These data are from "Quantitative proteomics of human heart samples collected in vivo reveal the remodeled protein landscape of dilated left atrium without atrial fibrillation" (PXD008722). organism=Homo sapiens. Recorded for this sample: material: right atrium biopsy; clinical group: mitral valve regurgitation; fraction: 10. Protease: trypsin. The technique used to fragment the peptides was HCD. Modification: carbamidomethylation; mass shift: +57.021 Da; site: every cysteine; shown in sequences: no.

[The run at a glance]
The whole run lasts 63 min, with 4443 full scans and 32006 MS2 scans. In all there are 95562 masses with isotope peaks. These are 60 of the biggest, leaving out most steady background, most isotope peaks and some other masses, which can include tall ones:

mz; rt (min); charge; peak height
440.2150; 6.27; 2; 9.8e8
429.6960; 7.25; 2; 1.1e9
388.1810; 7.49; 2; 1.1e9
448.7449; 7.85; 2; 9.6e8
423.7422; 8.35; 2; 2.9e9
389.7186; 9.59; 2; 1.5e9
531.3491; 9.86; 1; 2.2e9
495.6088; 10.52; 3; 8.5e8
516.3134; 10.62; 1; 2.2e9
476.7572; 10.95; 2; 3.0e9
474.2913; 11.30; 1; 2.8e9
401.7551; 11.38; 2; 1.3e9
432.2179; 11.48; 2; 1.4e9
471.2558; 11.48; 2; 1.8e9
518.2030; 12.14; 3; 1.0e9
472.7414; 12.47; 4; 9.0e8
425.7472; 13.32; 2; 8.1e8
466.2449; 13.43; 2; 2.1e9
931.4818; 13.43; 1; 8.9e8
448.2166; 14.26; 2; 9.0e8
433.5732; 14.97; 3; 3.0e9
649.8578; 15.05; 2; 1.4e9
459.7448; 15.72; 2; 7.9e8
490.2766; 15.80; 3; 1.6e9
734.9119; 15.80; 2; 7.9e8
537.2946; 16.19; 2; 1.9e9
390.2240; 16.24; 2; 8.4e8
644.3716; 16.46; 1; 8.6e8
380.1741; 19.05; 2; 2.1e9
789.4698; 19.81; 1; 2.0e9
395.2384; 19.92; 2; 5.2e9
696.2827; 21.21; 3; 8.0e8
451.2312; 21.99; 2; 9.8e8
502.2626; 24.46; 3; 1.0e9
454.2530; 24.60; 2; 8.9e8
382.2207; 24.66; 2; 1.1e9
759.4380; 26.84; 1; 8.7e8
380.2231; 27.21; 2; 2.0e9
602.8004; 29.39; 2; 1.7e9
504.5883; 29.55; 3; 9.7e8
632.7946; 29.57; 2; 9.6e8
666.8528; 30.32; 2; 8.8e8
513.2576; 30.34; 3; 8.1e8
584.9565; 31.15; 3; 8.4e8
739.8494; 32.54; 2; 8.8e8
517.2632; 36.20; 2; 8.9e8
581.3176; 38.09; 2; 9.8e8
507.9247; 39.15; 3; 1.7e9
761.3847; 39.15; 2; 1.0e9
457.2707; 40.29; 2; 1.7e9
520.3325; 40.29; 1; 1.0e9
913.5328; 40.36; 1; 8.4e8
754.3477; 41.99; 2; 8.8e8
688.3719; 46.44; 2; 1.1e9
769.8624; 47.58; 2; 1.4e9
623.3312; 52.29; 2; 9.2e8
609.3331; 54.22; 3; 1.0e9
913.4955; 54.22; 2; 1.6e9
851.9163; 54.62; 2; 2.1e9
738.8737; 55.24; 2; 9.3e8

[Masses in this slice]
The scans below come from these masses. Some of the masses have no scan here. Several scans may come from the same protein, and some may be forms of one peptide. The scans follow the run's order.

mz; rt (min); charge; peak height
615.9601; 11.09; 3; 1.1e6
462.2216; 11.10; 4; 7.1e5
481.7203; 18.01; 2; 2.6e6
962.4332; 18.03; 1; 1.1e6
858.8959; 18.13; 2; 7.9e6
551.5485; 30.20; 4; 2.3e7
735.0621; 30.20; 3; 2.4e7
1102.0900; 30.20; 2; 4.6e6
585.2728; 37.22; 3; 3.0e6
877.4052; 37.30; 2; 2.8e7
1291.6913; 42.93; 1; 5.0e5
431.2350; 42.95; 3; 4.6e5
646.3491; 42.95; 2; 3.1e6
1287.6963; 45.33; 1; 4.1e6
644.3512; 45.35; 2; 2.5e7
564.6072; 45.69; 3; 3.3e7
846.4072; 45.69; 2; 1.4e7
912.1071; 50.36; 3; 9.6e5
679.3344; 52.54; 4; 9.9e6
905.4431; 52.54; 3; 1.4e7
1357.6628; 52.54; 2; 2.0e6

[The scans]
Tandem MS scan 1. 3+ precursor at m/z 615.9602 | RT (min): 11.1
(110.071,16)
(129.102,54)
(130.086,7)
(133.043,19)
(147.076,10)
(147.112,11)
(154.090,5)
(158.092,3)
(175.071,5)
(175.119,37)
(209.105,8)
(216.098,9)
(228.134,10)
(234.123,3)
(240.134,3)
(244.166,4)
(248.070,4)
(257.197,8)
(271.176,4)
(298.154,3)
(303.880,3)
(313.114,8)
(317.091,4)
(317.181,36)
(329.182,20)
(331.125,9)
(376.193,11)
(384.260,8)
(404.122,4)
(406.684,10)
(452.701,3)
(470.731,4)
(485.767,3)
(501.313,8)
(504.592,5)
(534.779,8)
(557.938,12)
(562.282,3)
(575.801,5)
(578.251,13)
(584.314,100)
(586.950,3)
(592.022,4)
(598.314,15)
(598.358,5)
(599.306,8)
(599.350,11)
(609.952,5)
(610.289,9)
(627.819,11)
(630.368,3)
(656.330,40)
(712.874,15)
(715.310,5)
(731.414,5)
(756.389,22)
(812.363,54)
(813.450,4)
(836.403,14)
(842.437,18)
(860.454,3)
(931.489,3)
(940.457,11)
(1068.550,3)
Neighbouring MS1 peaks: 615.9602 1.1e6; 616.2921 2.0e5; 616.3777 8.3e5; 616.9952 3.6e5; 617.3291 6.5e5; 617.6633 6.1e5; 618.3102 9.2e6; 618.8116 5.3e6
Candidate: SSCSIGWKKPHSDGGSR
Probability: 0.99
Source protein: Titin (TTN, Q8WZ42)
What each peak is:
110.071,Imm-H
133.043,Imm-C(cam)
147.076,a2
158.092,y1-NH3
175.071,b2
175.119,y1
248.070,internal-SC
257.197,internal-KK
317.091,b3-H2O
376.193,y4
404.122,b4-H2O
406.684,y8^2
470.731,y9^2
504.592,y14^3
534.779,y10^2
557.938,y15^3
578.251,y6
586.950,y16^3
609.952,p-H2O^3
610.289,p-NH3^3
627.819,y11^2
656.330,y12^2
712.874,y13^2
715.310,y7
756.389,y14^2
812.363,y8
836.403,y15^2
940.457,y9
1068.550,y10

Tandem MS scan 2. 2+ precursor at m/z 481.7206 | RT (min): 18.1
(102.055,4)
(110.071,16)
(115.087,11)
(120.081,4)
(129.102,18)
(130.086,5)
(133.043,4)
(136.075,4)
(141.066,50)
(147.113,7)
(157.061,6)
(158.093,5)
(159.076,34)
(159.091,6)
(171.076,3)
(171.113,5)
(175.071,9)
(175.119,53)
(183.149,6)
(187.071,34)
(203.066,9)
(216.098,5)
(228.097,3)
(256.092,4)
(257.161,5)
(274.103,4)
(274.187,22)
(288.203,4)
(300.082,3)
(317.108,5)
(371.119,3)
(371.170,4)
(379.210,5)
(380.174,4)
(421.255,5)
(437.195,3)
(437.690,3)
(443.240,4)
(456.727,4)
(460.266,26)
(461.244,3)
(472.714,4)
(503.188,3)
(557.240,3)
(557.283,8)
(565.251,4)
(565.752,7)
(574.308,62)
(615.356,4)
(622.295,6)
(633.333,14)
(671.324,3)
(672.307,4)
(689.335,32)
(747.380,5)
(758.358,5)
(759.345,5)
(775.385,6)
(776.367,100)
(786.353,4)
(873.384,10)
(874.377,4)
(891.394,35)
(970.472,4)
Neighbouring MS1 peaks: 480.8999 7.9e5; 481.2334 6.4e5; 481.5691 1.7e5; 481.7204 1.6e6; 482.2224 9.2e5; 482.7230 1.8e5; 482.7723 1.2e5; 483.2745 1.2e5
Candidate: ADSDNWVR
Probability: 0.99
Source protein: Titin (TTN, Q8WZ42)
What each peak is:
158.093,y1-NH3
159.076,a2
159.091,Imm-W
175.071,internal-DS-CO
175.119,y1
187.071,b2
203.066,internal-DS
256.092,b3-H2O
257.161,y2-NH3
274.103,b3
274.187,y2
317.108,internal-SDN
371.119,b4-H2O
380.174,y6-NH3^2
437.195,y7-H2O^2
437.690,y7-NH3^2
443.240,y3-NH3
460.266,y3
472.714,p-H2O^2
503.188,internal-SDNW
557.283,y4-NH3
574.308,y4
671.324,y5-H2O
672.307,y5-NH3
689.335,y5
758.358,y6-H2O
759.345,y6-NH3
776.367,y6
873.384,y7-H2O
891.394,y7

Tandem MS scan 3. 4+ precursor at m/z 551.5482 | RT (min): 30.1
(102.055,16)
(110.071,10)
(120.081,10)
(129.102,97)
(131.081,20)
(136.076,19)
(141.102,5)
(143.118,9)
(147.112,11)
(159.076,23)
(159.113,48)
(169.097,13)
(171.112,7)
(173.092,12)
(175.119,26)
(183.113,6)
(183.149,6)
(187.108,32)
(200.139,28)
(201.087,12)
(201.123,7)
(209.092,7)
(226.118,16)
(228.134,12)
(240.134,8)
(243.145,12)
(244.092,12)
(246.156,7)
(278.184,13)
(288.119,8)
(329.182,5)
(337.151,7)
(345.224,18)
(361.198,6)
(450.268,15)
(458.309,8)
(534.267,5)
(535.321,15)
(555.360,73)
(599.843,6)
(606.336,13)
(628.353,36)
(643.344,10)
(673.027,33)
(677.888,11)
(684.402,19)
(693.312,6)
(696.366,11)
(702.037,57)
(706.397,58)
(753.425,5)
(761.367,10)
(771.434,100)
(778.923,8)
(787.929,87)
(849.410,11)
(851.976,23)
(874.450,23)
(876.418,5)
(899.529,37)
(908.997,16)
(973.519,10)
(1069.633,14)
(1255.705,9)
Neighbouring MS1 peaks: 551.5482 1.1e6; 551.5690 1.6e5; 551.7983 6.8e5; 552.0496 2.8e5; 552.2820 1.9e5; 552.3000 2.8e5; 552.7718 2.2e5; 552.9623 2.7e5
Candidate: VSAENKYGVGEGLKSEPIVAR
Probability: 0.99
Source protein: Titin (TTN, Q8WZ42)
What each peak is:
102.055,Imm-E
131.081,internal-SA-CO
136.076,Imm-Y
143.118,internal-GL-CO
159.076,internal-SA
159.113,a2
169.097,b2-H2O
171.112,internal-GL
173.092,internal-AE-CO
175.119,y1
187.108,b2
201.087,internal-AE
240.134,b3-H2O
243.145,internal-NK
244.092,internal-EN
246.156,y2
278.184,y5^2
288.119,internal-SAE
345.224,y3
450.268,y8^2
458.309,y4
535.321,y10^2
555.360,y5
599.843,y11^2
606.336,y17^3
628.353,y12^2
673.027,y19^3
677.888,y13^2
684.402,y6
702.037,y20^3
706.397,y14^2
753.425,y7-H2O
771.434,y7
778.923,y15-H2O^2
787.929,y15^2
849.410,b8
851.976,y16^2
899.529,y8
908.997,y17^2
973.519,y18^2
1069.633,y10
1255.705,y12

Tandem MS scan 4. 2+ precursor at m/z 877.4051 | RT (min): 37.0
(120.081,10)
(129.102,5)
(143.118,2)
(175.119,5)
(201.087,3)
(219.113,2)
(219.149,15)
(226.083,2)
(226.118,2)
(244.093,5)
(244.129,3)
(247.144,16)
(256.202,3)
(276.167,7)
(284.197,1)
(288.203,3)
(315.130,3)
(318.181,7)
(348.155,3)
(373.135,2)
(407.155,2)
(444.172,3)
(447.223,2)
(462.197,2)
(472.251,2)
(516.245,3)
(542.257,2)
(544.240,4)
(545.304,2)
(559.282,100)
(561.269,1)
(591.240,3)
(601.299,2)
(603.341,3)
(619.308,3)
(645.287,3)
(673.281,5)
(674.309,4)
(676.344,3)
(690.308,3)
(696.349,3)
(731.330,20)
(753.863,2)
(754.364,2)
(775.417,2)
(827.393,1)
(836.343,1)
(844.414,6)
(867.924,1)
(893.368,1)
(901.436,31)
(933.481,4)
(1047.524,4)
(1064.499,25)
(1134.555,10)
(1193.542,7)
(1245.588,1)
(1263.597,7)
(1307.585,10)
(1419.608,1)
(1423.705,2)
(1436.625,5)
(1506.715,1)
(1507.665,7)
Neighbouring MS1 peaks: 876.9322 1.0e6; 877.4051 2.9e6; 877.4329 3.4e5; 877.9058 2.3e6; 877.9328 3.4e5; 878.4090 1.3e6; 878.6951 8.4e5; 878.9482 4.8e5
Candidate: VFAENEYGIGDPGETR
Probability: 0.99
Source protein: Titin (TTN, Q8WZ42)
What each peak is:
120.081,Imm-F
175.119,y1
201.087,internal-AE
219.113,internal-FA
219.149,a2
226.083,internal-EN-H2O
244.093,internal-EN
247.144,b2
276.167,y2
315.130,internal-AEN
318.181,b3
348.155,internal-FAE
373.135,internal-ENE
407.155,internal-NEY
444.172,internal-AENE
447.223,b4
462.197,internal-FAEN
542.257,y5-NH3
544.240,b5-NH3
559.282,y5
561.269,b5
645.287,y12-H2O^2
673.281,b6-NH3
674.309,y6
690.308,b6
731.330,y7
827.393,y8-NH3
836.343,b7-NH3
844.414,y8
893.368,b8-NH3
901.436,y9
1064.499,y10
1193.542,y11
1307.585,y12
1419.608,y13-NH3
1436.625,y13
1507.665,y14

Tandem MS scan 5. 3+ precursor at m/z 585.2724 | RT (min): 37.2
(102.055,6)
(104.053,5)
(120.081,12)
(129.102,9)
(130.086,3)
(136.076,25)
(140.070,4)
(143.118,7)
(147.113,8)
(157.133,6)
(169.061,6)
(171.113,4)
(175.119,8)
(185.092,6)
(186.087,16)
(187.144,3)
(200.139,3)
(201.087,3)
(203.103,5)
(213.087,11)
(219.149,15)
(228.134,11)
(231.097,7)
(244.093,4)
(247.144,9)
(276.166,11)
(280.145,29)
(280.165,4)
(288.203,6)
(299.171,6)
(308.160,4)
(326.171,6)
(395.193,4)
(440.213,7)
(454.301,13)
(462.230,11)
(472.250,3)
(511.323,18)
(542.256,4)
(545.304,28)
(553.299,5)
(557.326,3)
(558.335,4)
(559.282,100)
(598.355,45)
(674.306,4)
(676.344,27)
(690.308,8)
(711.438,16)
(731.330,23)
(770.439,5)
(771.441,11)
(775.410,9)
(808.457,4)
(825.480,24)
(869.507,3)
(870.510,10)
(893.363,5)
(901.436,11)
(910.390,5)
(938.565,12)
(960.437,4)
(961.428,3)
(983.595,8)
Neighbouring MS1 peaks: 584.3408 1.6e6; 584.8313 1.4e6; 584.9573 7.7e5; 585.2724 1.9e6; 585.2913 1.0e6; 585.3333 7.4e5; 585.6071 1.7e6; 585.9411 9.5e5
Same neutral mass as scan 4, at another charge and at about the same time. The peaks in common include that scan's b2, b6, y1, y2, y5, y6, y7 and y9.
Candidate: VFAENEYGIGDPGETR
Probability: 0.99
Source protein: Titin (TTN, Q8WZ42)
What each peak is:
102.055,Imm-E
120.081,Imm-F
136.076,Imm-Y
175.119,y1
219.149,a2
228.134,internal-GIG
247.144,b2
276.166,y2
280.145,y5^2
462.230,y4
542.256,y5-NH3
559.282,y5
674.306,y6
690.308,b6
731.330,y7
893.363,b8-NH3
901.436,y9
910.390,b8
Likely interfering peptide: GQLVVNPEALK/2 at m/z 584.34, with y1 147.113, b2 186.087, b3 299.171, y5 557.326, y7 770.439, y8 869.507

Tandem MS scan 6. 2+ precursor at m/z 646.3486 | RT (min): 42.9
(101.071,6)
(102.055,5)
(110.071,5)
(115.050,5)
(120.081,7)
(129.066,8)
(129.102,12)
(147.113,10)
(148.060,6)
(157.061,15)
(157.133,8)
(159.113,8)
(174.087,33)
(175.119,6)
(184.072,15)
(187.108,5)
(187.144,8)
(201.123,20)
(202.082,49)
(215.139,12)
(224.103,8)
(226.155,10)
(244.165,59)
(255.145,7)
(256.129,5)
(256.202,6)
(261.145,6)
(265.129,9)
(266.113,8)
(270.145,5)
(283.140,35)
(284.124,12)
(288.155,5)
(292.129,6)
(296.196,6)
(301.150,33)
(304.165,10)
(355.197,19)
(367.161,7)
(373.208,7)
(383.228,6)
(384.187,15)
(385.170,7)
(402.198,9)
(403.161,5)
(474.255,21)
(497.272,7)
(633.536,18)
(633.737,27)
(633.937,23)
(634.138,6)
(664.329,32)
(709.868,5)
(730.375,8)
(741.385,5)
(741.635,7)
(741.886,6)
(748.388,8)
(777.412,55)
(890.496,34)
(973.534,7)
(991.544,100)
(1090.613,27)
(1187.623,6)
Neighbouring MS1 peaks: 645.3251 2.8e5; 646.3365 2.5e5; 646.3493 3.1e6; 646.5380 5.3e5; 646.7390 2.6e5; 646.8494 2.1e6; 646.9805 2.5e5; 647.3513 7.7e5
Candidate: NSVTLIW(kyn)TEPK
Probability: 0.90
Source protein: Titin (TTN, Q8WZ42)
What each peak is:
102.055,Imm-E
129.102,y1-H2O
147.113,y1
159.113,internal-SV-CO
174.087,a2
184.072,b2-H2O
187.108,internal-SV
187.144,internal-TL-CO
201.123,internal-VT
202.082,b2
215.139,internal-TL
226.155,y2-H2O
244.165,y2
270.145,internal-SVT-H2O
283.140,b3-H2O
284.124,b3-NH3
288.155,internal-SVT
292.129,internal-W(kyn)T
301.150,b3
304.165,internal-IW(kyn)
355.197,y3-H2O
373.208,y3
384.187,b4-H2O
385.170,b4-NH3
402.198,b4
474.255,y4
497.272,b5-H2O
664.329,y5
777.412,y6
890.496,y7
973.534,y8-H2O
991.544,y8
1090.613,y9

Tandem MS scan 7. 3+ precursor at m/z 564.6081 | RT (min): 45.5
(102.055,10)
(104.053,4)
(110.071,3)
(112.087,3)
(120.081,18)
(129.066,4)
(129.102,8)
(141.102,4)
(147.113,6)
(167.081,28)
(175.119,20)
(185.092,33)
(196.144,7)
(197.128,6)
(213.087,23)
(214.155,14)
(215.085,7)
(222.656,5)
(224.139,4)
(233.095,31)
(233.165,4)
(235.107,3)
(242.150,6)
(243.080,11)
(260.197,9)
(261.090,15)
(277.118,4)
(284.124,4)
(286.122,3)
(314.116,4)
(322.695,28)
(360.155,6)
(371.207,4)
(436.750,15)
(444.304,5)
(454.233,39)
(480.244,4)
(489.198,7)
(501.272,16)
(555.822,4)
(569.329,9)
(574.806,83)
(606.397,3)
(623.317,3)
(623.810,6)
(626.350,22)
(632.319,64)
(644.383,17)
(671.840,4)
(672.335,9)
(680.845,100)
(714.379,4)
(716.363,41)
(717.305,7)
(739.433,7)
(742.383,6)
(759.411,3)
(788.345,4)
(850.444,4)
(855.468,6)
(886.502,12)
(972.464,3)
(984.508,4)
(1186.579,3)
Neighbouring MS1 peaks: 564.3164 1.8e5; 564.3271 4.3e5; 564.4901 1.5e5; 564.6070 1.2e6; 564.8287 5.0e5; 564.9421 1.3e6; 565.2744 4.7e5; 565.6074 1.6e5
Candidate: EMAPDFELDAELRR
Probability: 0.99
Source protein: Titin (TTN, Q8WZ42)
What each peak is:
102.055,a1
104.053,Imm-M
112.087,Imm-R-NH3
120.081,Imm-F
175.119,y1
185.092,internal-PD-CO
213.087,internal-PD
222.656,y3^2
233.095,a2
243.080,b2-H2O
261.090,b2
277.118,internal-FE
284.124,internal-APD
314.116,b3-H2O
322.695,y5^2
360.155,internal-PDF
371.207,y6-H2O^2
436.750,y7^2
444.304,y3
454.233,y11^3
489.198,internal-PDFE
501.272,y8^2
574.806,y9^2
623.317,y10-H2O^2
623.810,y10-NH3^2
632.319,y10^2
644.383,y5
671.840,y11-H2O^2
672.335,y11-NH3^2
680.845,y11^2
716.363,y12^2
717.305,internal-PDFELD
742.383,y6-NH3
759.411,y6
855.468,y7-NH3
984.508,y8-NH3
Likely interfering peptide: QIFIGPPDIK/2 at m/z 564.33, with y1 147.113, b2 242.150, y2 260.197, y5 569.329, y6 626.350, y7 739.433, y8 886.502

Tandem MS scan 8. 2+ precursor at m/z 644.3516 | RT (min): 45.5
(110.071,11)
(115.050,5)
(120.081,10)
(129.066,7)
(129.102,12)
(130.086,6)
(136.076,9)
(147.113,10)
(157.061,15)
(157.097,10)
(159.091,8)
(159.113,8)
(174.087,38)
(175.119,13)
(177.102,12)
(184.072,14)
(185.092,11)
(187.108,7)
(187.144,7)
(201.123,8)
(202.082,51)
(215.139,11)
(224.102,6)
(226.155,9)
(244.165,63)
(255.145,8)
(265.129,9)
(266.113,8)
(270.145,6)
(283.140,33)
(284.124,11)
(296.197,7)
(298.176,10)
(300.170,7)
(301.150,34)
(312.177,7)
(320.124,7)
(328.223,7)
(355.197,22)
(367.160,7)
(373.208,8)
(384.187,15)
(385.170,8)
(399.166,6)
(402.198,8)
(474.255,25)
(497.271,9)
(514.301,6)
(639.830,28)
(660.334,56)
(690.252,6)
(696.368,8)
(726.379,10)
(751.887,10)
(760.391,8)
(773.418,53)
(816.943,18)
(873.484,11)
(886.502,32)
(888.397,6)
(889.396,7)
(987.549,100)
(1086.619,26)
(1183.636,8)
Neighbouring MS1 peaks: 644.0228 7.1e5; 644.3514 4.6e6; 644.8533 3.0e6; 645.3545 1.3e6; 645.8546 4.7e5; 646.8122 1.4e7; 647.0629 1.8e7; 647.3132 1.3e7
Compared with scan 6, the neutral mass is about 3.99 Da lighter. Shared peaks include scan 6's b2, b3, b4, y1, y2, y3 and y4. Moved by the same mass: that scan's y5 to 660.334, y6 to 773.418, y7 to 886.502, y8 to 987.549, y9 to 1086.619.
Candidate: NSVTLIWTEPK
Probability: 0.99
Source protein: Titin (TTN, Q8WZ42)
What each peak is:
129.102,y1-H2O
130.086,y1-NH3
147.113,y1
159.091,Imm-W
159.113,internal-SV-CO
174.087,a2
184.072,b2-H2O
187.108,internal-SV
187.144,internal-TL-CO
201.123,internal-VT
202.082,b2
215.139,internal-TL
226.155,y2-H2O
244.165,y2
283.140,b3-H2O
284.124,b3-NH3
300.170,internal-IW
301.150,b3
328.223,internal-TLI
355.197,y3-H2O
373.208,y3
384.187,b4-H2O
385.170,b4-NH3
402.198,b4
474.255,y4
497.271,b5-H2O
514.301,internal-TLIW
660.334,y5
773.418,y6
886.502,y7
987.549,y8
1086.619,y9

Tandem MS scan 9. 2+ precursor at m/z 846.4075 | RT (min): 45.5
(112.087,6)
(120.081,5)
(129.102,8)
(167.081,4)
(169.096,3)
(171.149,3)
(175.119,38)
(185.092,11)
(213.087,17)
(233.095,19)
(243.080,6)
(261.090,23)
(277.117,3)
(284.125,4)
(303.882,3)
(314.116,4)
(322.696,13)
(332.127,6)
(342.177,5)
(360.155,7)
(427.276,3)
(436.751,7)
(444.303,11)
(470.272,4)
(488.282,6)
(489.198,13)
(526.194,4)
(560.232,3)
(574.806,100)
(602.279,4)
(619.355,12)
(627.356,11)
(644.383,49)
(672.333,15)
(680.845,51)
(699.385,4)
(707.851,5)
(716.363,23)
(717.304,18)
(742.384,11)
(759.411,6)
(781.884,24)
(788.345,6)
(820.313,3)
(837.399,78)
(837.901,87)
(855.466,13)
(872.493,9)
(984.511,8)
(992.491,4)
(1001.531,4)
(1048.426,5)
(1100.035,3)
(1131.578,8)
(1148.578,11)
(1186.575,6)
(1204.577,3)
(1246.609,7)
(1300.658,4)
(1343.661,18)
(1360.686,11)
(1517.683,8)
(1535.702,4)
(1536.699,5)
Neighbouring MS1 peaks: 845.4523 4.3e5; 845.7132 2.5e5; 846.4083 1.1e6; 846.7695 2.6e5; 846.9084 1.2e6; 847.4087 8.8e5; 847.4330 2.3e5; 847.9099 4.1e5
The same neutral mass as scan 7, at another charge and at about the same time. The peaks in common include scan 7's y1, y3, y5, y6, y7^2, y9^2, y11^2 and y12^2.
Candidate: EMAPDFELDAELRR
Probability: 0.99
Source protein: Titin (TTN, Q8WZ42)
What each peak is:
112.087,Imm-R-NH3
120.081,Imm-F
169.096,internal-AP
175.119,y1
185.092,internal-PD-CO
213.087,internal-PD
233.095,a2
243.080,b2-H2O
261.090,b2
277.117,internal-FE
284.125,internal-APD
314.116,b3-H2O
332.127,b3
360.155,internal-PDF
427.276,y3-NH3
436.751,y7^2
444.303,y3
470.272,internal-AELR
489.198,internal-PDFE
526.194,b5-H2O
574.806,y9^2
602.279,internal-PDFEL
627.356,y5-NH3
644.383,y5
672.333,y11-NH3^2
680.845,y11^2
707.851,y12-NH3^2
716.363,y12^2
717.304,internal-PDFELD
742.384,y6-NH3
759.411,y6
781.884,y13^2
820.313,b7
837.399,p-H2O^2
837.901,p-H2O^2 iso1
855.466,y7-NH3
872.493,y7
984.511,y8-NH3
1001.531,y8
1048.426,b9
1131.578,y9-NH3
1246.609,y10-NH3
1343.661,y11-NH3
1360.686,y11
1517.683,b13

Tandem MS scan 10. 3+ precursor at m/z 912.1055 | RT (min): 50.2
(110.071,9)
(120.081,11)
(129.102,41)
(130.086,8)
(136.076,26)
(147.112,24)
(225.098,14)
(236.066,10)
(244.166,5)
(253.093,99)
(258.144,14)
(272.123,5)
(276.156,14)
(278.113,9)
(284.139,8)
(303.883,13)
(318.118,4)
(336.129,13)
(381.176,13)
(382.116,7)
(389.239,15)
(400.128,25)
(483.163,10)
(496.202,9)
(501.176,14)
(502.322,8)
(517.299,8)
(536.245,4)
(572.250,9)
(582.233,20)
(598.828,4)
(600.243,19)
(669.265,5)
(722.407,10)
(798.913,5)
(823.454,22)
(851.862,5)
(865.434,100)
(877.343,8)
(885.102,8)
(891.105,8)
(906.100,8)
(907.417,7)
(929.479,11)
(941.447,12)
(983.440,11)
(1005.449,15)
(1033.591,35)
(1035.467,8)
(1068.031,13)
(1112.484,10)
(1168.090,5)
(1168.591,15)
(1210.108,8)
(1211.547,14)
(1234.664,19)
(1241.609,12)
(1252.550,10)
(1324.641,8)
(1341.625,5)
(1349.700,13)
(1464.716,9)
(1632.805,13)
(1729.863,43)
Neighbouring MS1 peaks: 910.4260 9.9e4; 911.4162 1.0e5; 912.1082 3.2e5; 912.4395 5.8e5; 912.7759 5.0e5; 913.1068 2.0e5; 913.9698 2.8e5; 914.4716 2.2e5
Candidate: DHM(ox)TVSW(kyn)KPPADDGGSPITGYLLEK
Probability: 0.90
Source protein: Titin (TTN, Q8WZ42)
What each peak is:
110.071,Imm-H
129.102,y1-H2O
130.086,y1-NH3
136.076,Imm-Y
147.112,y1
225.098,a2
253.093,b2
258.144,y2-H2O
276.156,y2
278.113,internal-SW(kyn)
336.129,b3-CH4SO
381.176,internal-PPAD
382.116,b3-H2O
389.239,y3
400.128,b3
483.163,b4-H2O
496.202,internal-PPADD
501.176,b4
502.322,y4
517.299,y9^2
536.245,b5-CH4SO
572.250,a5
582.233,b5-H2O
600.243,b5
669.265,b6-H2O
722.407,y6
823.454,y7
865.434,y17^2
877.343,b7
906.100,p-H2O^3
929.479,y18^2
941.447,b8-CH4SO
1005.449,b8
1033.591,y9
1035.467,b20^2
1068.031,y20^2
1168.090,y22^2
1234.664,y12
1241.609,y23^2
1349.700,y13
1464.716,y14
1632.805,y16
1729.863,y17

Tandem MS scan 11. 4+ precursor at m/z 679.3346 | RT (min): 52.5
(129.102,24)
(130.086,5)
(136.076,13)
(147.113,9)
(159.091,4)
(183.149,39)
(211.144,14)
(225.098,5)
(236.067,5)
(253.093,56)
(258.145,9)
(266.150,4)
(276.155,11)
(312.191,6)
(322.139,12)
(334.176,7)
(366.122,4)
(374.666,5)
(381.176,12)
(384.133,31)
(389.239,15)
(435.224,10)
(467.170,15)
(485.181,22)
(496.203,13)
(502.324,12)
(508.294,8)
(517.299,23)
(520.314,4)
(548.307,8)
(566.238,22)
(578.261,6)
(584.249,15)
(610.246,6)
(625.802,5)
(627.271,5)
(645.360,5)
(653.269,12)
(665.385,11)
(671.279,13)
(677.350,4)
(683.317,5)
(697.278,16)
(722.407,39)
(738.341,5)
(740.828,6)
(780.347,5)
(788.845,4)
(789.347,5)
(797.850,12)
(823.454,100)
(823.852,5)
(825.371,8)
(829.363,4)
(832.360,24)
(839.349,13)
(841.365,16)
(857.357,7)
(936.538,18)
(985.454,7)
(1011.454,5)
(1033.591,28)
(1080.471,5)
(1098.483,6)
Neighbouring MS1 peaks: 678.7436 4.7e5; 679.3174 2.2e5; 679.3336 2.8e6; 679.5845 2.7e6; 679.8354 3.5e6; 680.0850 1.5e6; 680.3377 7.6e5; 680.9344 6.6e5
Against scan 10, the neutral mass is about 19.99 Da lighter. The peaks in common include scan 10's y1, y2, y3, y4, y6, y7, y9 and y9^2. Moved by the same mass: scan 10's b7 to 857.357, b8 to 985.454.
Candidate: DHMTVSWKPPADDGGSPITGYLLEK
Probability: 0.99
Source protein: Titin (TTN, Q8WZ42)
What each peak is:
129.102,y1-H2O
130.086,y1-NH3
136.076,Imm-Y
147.113,y1
159.091,Imm-W
183.149,internal-PI-CO
211.144,internal-PI
225.098,a2
253.093,b2
258.145,y2-H2O
266.150,internal-PPA
276.155,y2
312.191,internal-PIT
322.139,internal-TGY
334.176,internal-GYL
366.122,b3-H2O
381.176,internal-PPAD
384.133,b3
389.239,y3
435.224,internal-ITGY
467.170,b4-H2O
485.181,b4
496.203,internal-PPADD
502.324,y4
508.294,y9-H2O^2
517.299,y9^2
566.238,b5-H2O
584.249,b5
625.802,b11^2
645.360,internal-PITGYL
653.269,b6-H2O
665.385,y5
671.279,b6
683.317,b12^2
722.407,y6
738.341,b21^3
740.828,b13^2
788.845,b15-H2O^2
789.347,b15-H2O^2 iso1
797.850,b15^2
823.454,y7
829.363,a7
832.360,b16-H2O^2
839.349,b7-H2O
841.365,b16^2
857.357,b7
936.538,y8
985.454,b8
1033.591,y9
1098.483,b21-NH3^2

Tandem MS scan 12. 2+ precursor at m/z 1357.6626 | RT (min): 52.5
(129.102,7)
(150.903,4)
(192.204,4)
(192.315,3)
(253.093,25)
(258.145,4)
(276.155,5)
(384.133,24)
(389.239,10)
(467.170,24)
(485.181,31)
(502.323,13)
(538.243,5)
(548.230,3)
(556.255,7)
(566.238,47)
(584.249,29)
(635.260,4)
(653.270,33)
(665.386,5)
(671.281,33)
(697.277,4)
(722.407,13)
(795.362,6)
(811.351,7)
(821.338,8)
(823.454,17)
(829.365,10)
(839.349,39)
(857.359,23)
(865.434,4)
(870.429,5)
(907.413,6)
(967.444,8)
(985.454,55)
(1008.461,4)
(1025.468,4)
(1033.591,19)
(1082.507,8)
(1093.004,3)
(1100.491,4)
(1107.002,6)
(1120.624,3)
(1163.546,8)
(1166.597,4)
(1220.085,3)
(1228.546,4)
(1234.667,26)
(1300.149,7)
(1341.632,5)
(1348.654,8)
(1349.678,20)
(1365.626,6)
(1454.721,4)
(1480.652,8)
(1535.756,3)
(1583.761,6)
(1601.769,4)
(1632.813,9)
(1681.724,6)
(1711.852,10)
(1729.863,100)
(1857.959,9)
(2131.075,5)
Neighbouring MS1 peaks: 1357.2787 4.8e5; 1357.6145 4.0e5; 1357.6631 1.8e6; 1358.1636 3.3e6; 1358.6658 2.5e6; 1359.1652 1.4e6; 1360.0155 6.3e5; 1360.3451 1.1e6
The same neutral mass as scan 11, in a different charge state and at about the same time. Recurring here: scan 11's b8, y2, y3, y4, y5, y6, y7 and y9.
Candidate: DHMTVSWKPPADDGGSPITGYLLEK
Probability: 0.99
Source protein: Titin (TTN, Q8WZ42)
What each peak is:
129.102,y1-H2O
253.093,b2
258.145,y2-H2O
276.155,y2
384.133,b3
389.239,y3
467.170,b4-H2O
485.181,b4
502.323,y4
556.255,a5
566.238,b5-H2O
584.249,b5
653.270,b6-H2O
665.386,y5
671.281,b6
722.407,y6
823.454,y7
829.365,a7
839.349,b7-H2O
857.359,b7
865.434,y17^2
967.444,b8-H2O
985.454,b8
1025.468,b20^2
1033.591,y9
1082.507,b9
1107.002,b21^2
1120.624,y10
1163.546,b22^2
1220.085,b23^2
1234.667,y12
1300.149,y24^2
1348.654,p-H2O^2
1365.626,b12
1480.652,b13
1535.756,y15
1632.813,y16
1681.724,b16
1711.852,y17-H2O
1729.863,y17
1857.959,y18
2131.075,y20

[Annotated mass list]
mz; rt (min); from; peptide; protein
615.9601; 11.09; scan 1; SSCSIGWKKPHSDGGSR; TTN
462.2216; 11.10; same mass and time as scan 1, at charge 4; SSCSIGWKKPHSDGGSR; TTN
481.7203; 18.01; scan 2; ADSDNWVR; TTN
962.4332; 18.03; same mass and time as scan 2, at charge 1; ADSDNWVR; TTN
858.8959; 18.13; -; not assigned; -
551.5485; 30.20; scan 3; VSAENKYGVGEGLKSEPIVAR; TTN
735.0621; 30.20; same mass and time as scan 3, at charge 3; VSAENKYGVGEGLKSEPIVAR; TTN
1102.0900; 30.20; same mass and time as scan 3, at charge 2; VSAENKYGVGEGLKSEPIVAR; TTN
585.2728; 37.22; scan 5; VFAENEYGIGDPGETR; TTN
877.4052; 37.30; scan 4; VFAENEYGIGDPGETR; TTN
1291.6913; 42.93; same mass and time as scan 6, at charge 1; NSVTLIW(kyn)TEPK; TTN
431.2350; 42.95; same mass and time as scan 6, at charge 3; NSVTLIW(kyn)TEPK; TTN
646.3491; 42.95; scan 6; NSVTLIW(kyn)TEPK; TTN
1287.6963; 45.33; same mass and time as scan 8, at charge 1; NSVTLIWTEPK; TTN
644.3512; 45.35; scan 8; NSVTLIWTEPK; TTN
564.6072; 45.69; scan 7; EMAPDFELDAELRR; TTN
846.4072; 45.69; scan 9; EMAPDFELDAELRR; TTN
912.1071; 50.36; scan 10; DHM(ox)TVSW(kyn)KPPADDGGSPITGYLLEK; TTN
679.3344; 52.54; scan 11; DHMTVSWKPPADDGGSPITGYLLEK; TTN
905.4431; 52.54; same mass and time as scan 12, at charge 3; DHMTVSWKPPADDGGSPITGYLLEK; TTN
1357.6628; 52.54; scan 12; DHMTVSWKPPADDGGSPITGYLLEK; TTN

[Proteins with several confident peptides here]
- Scans 1, 2, 3, 4, 5, 6, 7, 8, 9, 10, 11 and 12: 7 peptides of Titin (TTN, Q8WZ42). These scans cover residues 20429-20453, 20557-20564, 20787-20802, 20825-20841, 21077-21097, 21215-21225 and 21698-21711 of its 34350 residues.